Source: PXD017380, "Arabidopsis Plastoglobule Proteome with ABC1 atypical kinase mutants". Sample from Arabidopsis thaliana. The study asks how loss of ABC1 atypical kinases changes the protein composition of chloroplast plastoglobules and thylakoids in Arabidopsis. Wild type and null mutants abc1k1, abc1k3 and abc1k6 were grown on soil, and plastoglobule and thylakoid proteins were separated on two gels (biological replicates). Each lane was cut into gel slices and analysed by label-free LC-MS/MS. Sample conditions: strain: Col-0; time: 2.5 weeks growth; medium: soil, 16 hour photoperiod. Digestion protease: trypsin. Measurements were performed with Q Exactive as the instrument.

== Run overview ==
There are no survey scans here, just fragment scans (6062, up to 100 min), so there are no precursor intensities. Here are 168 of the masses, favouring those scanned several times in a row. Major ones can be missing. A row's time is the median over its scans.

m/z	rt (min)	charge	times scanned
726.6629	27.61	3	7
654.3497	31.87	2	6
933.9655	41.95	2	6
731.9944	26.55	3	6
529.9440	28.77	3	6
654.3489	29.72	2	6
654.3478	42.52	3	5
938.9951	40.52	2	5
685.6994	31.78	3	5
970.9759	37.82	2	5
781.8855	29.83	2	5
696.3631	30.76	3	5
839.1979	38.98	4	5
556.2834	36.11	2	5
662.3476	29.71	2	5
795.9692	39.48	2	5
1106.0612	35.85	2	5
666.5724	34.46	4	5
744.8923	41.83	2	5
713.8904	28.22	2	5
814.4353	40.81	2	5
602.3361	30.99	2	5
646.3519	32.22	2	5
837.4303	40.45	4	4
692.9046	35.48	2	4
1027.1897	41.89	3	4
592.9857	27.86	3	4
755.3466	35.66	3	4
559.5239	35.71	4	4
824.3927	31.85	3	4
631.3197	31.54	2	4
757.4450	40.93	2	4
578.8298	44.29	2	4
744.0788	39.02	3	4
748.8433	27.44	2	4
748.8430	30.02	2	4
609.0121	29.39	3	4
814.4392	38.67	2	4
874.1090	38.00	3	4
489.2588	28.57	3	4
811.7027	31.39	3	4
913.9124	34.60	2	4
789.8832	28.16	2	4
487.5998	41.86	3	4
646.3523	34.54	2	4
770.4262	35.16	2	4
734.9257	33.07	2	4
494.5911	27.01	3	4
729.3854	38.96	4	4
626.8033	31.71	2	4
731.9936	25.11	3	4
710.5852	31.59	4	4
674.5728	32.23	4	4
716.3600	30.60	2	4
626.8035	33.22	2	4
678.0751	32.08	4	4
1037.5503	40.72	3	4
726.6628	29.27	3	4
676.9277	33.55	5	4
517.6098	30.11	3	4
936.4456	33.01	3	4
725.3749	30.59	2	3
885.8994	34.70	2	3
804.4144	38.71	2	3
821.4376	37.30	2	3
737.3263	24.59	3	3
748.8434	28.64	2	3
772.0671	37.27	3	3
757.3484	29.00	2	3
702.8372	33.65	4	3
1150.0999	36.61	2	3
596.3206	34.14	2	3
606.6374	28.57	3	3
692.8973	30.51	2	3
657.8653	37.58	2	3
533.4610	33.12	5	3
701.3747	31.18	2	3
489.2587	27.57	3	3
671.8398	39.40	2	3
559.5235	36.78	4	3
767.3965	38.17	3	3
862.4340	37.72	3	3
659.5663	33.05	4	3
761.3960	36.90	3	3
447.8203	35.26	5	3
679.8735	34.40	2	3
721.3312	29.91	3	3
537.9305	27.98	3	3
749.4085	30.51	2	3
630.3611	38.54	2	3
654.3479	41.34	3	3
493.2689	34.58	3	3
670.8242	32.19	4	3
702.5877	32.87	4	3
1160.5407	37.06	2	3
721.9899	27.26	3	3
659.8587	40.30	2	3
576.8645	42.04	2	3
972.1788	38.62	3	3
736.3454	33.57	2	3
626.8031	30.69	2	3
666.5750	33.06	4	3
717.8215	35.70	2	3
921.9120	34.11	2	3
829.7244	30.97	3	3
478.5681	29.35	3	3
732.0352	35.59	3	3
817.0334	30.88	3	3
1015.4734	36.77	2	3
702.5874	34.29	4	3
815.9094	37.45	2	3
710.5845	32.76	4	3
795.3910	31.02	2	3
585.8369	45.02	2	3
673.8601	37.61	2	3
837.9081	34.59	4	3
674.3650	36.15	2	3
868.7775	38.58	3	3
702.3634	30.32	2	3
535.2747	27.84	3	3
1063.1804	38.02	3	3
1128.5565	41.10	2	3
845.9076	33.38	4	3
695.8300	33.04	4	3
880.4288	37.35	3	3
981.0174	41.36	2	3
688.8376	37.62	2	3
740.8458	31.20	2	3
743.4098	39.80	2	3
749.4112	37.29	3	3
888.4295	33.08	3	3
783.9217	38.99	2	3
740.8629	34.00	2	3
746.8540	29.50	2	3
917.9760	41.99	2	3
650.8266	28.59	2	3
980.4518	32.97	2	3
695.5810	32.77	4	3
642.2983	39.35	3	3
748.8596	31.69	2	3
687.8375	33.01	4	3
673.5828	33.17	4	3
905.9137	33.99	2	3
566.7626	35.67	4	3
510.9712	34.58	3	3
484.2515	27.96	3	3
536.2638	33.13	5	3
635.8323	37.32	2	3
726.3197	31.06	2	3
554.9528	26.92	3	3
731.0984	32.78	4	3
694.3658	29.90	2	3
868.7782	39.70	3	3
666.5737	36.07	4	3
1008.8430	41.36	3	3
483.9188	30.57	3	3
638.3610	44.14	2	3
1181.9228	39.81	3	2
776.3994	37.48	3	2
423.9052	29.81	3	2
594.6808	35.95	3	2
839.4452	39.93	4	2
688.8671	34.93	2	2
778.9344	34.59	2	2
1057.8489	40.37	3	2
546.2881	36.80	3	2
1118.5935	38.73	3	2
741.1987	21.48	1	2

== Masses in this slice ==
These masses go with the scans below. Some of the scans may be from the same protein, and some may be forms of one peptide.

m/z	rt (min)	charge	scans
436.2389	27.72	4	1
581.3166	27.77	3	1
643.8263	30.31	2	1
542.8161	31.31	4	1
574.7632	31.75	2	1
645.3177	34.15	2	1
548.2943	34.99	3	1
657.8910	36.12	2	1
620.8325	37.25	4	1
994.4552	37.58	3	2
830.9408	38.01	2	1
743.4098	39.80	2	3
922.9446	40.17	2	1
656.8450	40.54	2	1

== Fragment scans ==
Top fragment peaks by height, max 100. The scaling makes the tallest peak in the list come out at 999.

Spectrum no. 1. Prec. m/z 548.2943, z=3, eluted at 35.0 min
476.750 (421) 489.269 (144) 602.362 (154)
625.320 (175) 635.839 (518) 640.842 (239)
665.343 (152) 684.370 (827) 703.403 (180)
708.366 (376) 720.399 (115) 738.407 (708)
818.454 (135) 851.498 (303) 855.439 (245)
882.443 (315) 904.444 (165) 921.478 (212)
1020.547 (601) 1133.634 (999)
Interpreted peaks: 489.269 -> y4; 602.362 -> y5; 703.403 -> y6; 921.478 -> y7; 1020.547 -> y8; 1133.634 -> y9; 635.839 -> y10(2+); 684.370 -> y11(2+); 904.444 -> y7-NH3; 665.343 -> int. PHLVW[Dioxidation]
Suggested sequence: FQPHLVW[Dioxidation]TLDQVK
Match probability: 0.90
Competing matches: n/a

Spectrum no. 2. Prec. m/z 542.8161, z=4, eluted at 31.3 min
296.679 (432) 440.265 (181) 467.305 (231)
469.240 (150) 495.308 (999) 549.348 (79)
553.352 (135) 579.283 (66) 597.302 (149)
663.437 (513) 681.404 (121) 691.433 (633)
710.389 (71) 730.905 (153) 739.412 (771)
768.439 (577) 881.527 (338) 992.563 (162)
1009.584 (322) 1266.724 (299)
Interpreted peaks: 440.265 -> y4; 553.352 -> y5; 681.404 -> y6; 768.439 -> y7; 881.527 -> y8; 1009.584 -> y9; 1266.724 -> y12; 739.412 -> y14(2+); 495.308 -> b5; 296.679 -> b6(2+); 691.433 -> b7; 992.563 -> y9-NH3; 730.905 -> y14-NH3(2+); 663.437 -> a7; 469.240 -> int. PNSGI; 597.302 -> int. PNSGIQ
Suggested sequence: AGRPIPVPNSGIQISQLGHVK
Match probability: 0.99
Competing matches: n/a

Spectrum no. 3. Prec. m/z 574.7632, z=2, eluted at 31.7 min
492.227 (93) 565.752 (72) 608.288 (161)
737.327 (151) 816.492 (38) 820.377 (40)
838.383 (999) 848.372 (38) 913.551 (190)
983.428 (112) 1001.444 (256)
Interpreted peaks: 608.288 -> y5; 737.327 -> y6; 838.383 -> y7; 1001.444 -> y8; 820.377 -> y7-H2O; 983.428 -> y8-H2O; 492.227 -> y8-H2O(2+); 565.752 -> precursor-H2O(2+)
Suggested sequence: FYTEC[Carbamidomethyl]LGMK
Match probability: 0.99
Competing matches: n/a

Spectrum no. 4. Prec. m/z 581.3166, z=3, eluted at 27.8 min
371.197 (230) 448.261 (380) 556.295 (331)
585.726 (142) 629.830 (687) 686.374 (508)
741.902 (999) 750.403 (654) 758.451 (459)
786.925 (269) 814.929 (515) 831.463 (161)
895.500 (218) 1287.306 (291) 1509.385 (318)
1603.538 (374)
Interpreted peaks: 758.451 -> y7; 895.500 -> y8; 448.261 -> y8(2+); 556.295 -> y10(2+); 629.830 -> y11(2+); 686.374 -> y12(2+); 750.403 -> y13(2+); 814.929 -> y14(2+); 371.197 -> b3; 741.902 -> y13-NH3(2+)
Suggested sequence: LEQLFSEHGKVVEAR
Match probability: 0.99
Competing matches: n/a

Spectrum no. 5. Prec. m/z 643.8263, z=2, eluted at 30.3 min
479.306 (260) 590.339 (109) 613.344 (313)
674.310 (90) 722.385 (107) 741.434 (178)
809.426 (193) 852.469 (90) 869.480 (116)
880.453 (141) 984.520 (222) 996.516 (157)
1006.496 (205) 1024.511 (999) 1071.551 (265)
Interpreted peaks: 613.344 -> y6; 741.434 -> y7; 984.520 -> y9; 1071.551 -> y10; 674.310 -> b7; 1024.511 -> b11; 852.469 -> y8-NH3; 1006.496 -> b11-H2O; 996.516 -> a11
Suggested sequence: GSASDQKPGPVPF
Match probability: 0.99
Competing matches: n/a

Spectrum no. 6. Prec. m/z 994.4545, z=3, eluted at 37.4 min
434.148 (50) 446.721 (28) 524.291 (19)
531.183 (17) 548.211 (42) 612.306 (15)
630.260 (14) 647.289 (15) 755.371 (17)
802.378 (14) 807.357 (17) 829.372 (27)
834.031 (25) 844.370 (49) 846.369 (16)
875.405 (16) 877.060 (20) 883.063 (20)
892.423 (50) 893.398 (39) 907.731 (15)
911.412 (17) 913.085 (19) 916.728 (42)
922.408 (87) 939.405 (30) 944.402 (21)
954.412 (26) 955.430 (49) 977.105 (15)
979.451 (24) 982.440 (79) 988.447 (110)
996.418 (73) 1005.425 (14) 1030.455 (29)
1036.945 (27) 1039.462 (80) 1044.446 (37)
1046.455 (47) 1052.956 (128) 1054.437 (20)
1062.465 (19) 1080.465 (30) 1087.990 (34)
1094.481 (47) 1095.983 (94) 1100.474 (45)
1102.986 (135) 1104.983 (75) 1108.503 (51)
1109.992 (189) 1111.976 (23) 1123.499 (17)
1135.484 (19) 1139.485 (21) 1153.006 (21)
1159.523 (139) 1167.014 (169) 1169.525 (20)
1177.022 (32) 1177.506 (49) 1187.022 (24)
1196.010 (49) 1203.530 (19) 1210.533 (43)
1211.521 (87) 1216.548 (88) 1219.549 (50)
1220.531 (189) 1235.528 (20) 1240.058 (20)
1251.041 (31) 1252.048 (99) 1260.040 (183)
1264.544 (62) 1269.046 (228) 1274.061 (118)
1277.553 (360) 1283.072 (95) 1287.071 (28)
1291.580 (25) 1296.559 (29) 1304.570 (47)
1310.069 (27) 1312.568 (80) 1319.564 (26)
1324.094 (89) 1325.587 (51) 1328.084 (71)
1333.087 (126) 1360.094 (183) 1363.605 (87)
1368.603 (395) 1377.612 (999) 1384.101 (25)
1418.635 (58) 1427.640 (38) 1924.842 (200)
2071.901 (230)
Interpreted peaks: 1104.983 -> y30(2+); 1177.022 -> y32(2+); 1220.531 -> y33(2+); 1277.553 -> y35(2+); 829.372 -> b11; 1052.956 -> b29(2+); 1109.992 -> b31(2+); 1260.040 -> b34(2+); 802.378 -> y10-NH3; 1203.530 -> y16-H2O; 1095.983 -> y30-H2O(2+); 1211.521 -> y33-H2O(2+); 1240.058 -> y34-H2O(2+); 1269.046 -> y35-NH3(2+); 1325.587 -> y37-H2O(2+); 982.440 -> b14-H2O; 1039.462 -> b15-H2O; 1044.446 -> b29-NH3(2+); 1251.041 -> b34-H2O(2+); 988.447 -> precursor-NH3(3+)
Suggested sequence: QLAGGGGSSGGGGGGGGSRGGSSGGGSSGGGSRGSGGGGK isolated at M+1
Match probability: 0.35
Competing matches: anything else, probability 0.65

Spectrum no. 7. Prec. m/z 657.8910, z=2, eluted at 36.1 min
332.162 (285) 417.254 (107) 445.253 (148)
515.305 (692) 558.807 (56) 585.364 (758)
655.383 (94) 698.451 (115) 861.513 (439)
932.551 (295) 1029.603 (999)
Interpreted peaks: 585.364 -> y5; 698.451 -> y6; 861.513 -> y7; 932.551 -> y8; 1029.603 -> y9; 515.305 -> y9(2+); 332.162 -> int. PAY; 655.383 -> int. PAYIPI
Suggested sequence: SVVPAYIPIVEK
Match probability: 0.90
Competing matches: n/a

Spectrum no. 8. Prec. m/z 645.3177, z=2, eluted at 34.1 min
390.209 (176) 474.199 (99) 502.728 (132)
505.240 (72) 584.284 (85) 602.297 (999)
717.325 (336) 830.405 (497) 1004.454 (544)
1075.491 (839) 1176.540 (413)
Interpreted peaks: 390.209 -> y3; 505.240 -> y4; 602.297 -> y5; 717.325 -> y6; 830.405 -> y7; 1004.454 -> y8; 502.728 -> y8(2+); 1075.491 -> y9; 1176.540 -> y10; 584.284 -> y5-H2O; 474.199 -> int. AC[Propionamide]LD
Suggested sequence: ITAC[Propionamide]LDPDGWK
Match probability: 0.90
Competing matches: n/a

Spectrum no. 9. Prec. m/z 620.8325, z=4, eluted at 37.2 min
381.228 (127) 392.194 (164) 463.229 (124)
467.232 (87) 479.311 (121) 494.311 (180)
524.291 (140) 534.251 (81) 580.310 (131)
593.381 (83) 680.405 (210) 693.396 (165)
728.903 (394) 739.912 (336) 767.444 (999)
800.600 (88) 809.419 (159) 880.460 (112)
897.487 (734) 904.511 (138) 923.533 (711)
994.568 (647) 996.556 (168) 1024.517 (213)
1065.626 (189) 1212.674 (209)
Interpreted peaks: 381.228 -> y3; 494.311 -> y4; 593.381 -> y5; 680.405 -> y6; 767.444 -> y7; 923.533 -> y9; 994.568 -> y10; 1065.626 -> y11; 1212.674 -> y12; 728.903 -> y14(2+); 463.229 -> b10(2+); 1024.517 -> b11; 524.291 -> y11-H2O(2+)
Suggested sequence: GSASDQKPGPVPFFAAGVSSVLHPK
Match probability: 0.90
Competing matches: n/a

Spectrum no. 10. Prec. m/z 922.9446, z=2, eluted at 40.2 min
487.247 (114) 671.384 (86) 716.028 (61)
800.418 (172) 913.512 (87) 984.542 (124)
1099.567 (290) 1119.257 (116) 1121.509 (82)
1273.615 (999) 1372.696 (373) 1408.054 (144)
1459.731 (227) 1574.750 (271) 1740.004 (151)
Interpreted peaks: 487.247 -> y5; 671.384 -> y7; 800.418 -> y8; 913.512 -> y9; 984.542 -> y10; 1099.567 -> y11; 1273.615 -> y12; 1372.696 -> y13; 1459.731 -> y14; 1574.750 -> y15
Suggested sequence: AAQDSVC[Propionamide]DAIEAIEGGPK
Match probability: 0.90
Competing matches: n/a

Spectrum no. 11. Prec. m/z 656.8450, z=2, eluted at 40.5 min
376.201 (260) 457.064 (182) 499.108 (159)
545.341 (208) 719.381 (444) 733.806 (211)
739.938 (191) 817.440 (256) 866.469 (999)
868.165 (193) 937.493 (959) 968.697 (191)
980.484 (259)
Interpreted peaks: 545.341 -> y5; 719.381 -> y6; 866.469 -> y7; 937.493 -> y8
Suggested sequence: FDLAFC[Propionamide]GSLLR
Match probability: 0.40
Competing matches: anything else, probability 0.60

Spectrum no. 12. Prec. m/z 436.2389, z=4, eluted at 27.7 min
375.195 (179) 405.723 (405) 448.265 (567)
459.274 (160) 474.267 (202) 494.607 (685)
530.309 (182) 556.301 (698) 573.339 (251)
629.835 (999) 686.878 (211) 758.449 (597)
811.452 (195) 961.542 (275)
Same neutral mass as scan 4, in a different charge state and at about the same time. Shared peaks include scan 4's y7, y8(2+), y10(2+) and y11(2+).
Interpreted peaks: 375.195 -> y3; 474.267 -> y4; 573.339 -> y5; 758.449 -> y7; 448.265 -> y8(2+); 556.301 -> y10(2+); 629.835 -> y11(2+)
Suggested sequence: LEQLFSEHGKVVEAR
Match probability: 0.99
Competing matches: n/a

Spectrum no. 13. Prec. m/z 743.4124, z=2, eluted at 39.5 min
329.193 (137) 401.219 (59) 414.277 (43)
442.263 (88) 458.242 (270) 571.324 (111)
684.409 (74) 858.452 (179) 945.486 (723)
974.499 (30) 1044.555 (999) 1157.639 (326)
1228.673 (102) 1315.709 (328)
Interpreted peaks: 401.219 -> y3; 458.242 -> y4; 571.324 -> y5; 684.409 -> y6; 858.452 -> y7; 945.486 -> y8; 1044.555 -> y9; 1157.639 -> y10; 1228.673 -> y11; 1315.709 -> y12; 442.263 -> b5
Suggested sequence: AVSAIVSC[Propionamide]LLGPER
Match probability: 0.90
Competing matches: n/a

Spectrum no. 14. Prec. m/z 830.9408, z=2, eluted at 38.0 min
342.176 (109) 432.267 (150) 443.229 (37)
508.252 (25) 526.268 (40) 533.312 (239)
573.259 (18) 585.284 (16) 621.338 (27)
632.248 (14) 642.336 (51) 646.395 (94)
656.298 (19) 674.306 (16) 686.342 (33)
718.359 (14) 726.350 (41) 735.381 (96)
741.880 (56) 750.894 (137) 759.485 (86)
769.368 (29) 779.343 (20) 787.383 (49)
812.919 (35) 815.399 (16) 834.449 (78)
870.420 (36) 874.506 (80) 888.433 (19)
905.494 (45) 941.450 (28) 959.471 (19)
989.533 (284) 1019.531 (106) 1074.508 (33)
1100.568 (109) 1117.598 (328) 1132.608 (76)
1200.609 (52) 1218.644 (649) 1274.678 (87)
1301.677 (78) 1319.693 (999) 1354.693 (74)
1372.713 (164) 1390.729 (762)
Interpreted peaks: 432.267 -> y3; 533.312 -> y4; 646.395 -> y5; 759.485 -> y6; 874.506 -> y7; 989.533 -> y8; 1117.598 -> y9; 1218.644 -> y10; 1319.693 -> y11; 1390.729 -> y12; 342.176 -> b4; 443.229 -> b5; 1100.568 -> y9-NH3; 1301.677 -> y11-H2O; 1372.713 -> y12-H2O; 750.894 -> y13-H2O(2+); 526.268 -> b6-H2O
Suggested sequence: AAQATTQDDLLTWVK
Match probability: 0.90
Competing matches: n/a
Another precursor seems to contribute: SAEYM[Oxidation]THAPLGSLNSVGGVATEINAVNYVSPR, charge 4, m/z 830.92; its peaks: 621.338 -> y5; 735.381 -> y6; 834.449 -> y7; 905.494 -> y8; 1019.531 -> y9

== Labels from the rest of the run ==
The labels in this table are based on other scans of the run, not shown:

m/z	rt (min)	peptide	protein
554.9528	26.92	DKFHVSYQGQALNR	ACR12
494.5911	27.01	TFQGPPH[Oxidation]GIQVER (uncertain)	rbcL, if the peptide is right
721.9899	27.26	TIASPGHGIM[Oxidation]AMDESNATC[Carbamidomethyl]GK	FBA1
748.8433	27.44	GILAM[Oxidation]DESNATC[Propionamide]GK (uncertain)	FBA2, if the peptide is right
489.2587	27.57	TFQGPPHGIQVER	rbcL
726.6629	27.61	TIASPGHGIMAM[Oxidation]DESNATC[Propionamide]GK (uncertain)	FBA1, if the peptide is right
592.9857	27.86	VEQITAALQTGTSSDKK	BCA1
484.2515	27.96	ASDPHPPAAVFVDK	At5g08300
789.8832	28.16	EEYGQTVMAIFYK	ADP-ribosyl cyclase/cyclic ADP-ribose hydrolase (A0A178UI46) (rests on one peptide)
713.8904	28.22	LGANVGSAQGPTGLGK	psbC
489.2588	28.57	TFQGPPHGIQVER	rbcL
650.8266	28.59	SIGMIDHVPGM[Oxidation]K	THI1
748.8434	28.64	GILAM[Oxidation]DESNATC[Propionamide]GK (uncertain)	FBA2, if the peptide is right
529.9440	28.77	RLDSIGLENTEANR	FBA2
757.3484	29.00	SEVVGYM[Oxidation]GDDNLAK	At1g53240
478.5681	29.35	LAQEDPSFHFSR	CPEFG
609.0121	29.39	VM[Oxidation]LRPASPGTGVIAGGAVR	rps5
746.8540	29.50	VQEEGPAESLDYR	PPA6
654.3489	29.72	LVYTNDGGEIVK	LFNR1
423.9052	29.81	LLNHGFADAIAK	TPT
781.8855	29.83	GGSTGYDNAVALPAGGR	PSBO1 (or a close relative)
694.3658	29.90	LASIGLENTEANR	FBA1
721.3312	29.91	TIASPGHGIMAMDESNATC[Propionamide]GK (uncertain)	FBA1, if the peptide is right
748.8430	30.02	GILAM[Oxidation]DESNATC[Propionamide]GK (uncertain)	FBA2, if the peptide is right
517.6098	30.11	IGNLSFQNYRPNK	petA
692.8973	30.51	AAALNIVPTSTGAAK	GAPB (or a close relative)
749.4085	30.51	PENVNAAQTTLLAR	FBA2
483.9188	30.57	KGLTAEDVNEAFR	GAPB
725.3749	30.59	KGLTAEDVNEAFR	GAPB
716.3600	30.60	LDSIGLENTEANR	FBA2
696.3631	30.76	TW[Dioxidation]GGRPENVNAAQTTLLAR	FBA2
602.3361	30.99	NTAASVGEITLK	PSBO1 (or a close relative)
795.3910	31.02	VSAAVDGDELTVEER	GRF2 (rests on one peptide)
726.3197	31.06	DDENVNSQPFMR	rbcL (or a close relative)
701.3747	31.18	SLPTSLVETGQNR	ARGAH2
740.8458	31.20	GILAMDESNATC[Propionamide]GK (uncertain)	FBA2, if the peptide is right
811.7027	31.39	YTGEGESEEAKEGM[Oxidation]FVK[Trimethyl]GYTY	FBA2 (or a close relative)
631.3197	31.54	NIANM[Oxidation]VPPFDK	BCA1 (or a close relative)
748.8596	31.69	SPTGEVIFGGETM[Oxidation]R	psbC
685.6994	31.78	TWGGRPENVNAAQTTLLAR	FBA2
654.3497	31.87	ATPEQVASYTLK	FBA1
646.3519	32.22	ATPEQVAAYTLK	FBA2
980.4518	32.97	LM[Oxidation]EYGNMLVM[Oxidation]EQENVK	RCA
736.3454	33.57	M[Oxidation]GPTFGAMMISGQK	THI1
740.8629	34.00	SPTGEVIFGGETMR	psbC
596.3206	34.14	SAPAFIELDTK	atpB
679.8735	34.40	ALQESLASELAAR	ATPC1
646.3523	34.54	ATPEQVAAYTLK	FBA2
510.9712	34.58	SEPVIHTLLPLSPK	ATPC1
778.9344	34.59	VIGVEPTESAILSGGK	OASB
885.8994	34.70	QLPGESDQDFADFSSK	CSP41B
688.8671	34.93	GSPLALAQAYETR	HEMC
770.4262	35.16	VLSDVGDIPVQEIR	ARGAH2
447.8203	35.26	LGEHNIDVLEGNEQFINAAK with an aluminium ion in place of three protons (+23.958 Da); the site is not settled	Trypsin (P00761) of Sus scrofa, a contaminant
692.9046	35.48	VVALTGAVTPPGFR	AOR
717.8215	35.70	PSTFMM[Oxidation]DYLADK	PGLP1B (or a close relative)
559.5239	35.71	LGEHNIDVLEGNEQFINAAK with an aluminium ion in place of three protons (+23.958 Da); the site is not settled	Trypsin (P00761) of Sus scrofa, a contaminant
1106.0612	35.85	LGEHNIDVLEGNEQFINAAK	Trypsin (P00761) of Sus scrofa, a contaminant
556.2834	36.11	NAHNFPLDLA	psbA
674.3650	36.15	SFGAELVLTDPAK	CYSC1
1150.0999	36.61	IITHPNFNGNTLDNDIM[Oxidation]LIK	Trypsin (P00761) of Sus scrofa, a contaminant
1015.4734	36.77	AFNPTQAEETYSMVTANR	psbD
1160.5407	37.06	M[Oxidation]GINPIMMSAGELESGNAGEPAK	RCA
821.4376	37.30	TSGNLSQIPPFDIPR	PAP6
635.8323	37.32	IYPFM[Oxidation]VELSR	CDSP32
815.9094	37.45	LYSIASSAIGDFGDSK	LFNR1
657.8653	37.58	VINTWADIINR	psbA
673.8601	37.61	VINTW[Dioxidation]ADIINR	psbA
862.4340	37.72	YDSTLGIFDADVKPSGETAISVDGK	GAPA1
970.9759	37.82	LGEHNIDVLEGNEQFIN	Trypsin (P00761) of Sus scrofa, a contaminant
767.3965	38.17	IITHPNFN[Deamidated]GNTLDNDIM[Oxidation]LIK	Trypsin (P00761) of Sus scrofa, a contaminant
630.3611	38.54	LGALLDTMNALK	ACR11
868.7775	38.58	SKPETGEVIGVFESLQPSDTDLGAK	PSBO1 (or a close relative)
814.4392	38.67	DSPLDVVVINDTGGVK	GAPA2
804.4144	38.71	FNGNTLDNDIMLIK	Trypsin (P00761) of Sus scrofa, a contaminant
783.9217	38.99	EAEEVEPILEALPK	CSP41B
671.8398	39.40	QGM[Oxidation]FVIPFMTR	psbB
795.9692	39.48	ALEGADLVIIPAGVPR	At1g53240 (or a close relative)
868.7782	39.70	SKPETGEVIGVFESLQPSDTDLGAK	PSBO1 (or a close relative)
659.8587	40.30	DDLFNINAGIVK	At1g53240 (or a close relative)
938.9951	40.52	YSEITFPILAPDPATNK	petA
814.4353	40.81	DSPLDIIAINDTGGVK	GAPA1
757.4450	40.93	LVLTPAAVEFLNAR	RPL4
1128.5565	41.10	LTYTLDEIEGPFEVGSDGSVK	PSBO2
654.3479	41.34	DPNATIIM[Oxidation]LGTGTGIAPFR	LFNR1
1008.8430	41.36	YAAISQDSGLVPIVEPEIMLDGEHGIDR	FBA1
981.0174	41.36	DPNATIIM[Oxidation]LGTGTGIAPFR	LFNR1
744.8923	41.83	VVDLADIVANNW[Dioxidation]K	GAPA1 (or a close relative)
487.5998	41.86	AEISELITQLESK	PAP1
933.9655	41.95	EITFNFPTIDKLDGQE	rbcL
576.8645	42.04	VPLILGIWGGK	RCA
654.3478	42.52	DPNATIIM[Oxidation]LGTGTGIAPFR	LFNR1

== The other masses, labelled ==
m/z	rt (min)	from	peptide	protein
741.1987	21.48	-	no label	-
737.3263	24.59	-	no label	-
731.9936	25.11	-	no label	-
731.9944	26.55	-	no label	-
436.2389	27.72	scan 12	LEQLFSEHGKVVEAR	CP31A
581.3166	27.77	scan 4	LEQLFSEHGKVVEAR	CP31A
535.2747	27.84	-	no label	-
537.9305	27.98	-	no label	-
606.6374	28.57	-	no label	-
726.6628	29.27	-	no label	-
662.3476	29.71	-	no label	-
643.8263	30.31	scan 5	GSASDQKPGPVPF	CPX1
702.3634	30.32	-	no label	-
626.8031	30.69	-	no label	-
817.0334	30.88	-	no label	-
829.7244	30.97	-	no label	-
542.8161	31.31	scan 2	AGRPIPVPNSGIQISQLGHVK	CSP41B
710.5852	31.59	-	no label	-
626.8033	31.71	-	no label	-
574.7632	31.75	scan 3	FYTEC[Carbamidomethyl]LGMK	At1g67280
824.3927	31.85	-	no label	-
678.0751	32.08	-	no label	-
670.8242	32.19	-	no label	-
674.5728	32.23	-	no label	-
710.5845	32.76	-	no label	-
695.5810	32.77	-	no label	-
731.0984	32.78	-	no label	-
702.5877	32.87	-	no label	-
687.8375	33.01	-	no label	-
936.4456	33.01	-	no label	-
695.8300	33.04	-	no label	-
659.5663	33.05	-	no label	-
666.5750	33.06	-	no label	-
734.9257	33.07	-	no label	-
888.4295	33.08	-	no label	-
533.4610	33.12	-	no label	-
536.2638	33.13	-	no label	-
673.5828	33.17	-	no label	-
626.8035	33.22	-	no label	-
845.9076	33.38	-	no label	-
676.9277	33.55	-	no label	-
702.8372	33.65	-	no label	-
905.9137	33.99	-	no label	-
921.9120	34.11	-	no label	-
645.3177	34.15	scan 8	ITAC[Propionamide]LDPDGWK	At1g67280
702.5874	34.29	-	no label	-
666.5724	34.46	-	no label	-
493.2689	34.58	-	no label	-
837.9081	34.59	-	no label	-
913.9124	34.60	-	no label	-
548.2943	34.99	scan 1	FQPHLVW[Dioxidation]TLDQVK	STR1
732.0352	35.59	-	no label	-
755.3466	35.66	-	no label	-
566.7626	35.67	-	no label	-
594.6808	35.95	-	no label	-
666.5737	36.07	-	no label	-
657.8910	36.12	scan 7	SVVPAYIPIVEK	CPX1
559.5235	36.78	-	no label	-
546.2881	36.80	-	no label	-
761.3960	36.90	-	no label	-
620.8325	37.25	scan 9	GSASDQKPGPVPFFAAGVSSVLHPK	CPX1
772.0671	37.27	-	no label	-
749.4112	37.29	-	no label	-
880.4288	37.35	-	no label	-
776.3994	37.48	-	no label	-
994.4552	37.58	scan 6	QLAGGGGSSGGGGGGGGSRGGSSGGGSSGGGSRGSGGGGK isolated at M+1 (only a guess)	-
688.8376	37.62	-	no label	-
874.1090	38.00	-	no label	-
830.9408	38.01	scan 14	AAQATTQDDLLTWVK	At1g67280
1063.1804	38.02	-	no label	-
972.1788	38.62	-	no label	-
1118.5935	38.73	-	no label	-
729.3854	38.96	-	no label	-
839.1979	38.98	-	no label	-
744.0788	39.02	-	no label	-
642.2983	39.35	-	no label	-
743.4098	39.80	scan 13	AVSAIVSC[Propionamide]LLGPER	CBBY
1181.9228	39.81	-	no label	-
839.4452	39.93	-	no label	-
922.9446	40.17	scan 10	AAQDSVC[Propionamide]DAIEAIEGGPK	CPX1
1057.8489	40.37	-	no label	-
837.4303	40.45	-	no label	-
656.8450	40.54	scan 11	FDLAFC[Propionamide]GSLLR (only a guess)	CBBY, if the peptide is right
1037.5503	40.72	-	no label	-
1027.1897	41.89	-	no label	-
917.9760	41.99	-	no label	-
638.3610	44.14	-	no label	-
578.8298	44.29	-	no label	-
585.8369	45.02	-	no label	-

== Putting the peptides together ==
- Scans 3, 8 and 14: 3 peptides of Probable lactoylglutathione lyase, chloroplastic (At1g67280, Q8W593). These scans cover residues 69-83, 105-113 and 326-336 of its 350 residues.
- Scans 5, 7, 9 and 10: 4 peptides of Coproporphyrinogen-III oxidase 1, chloroplastic (CPX1, Q9LR75). These scans cover residues 90-107, 156-180 and 294-305 of its 386 residues.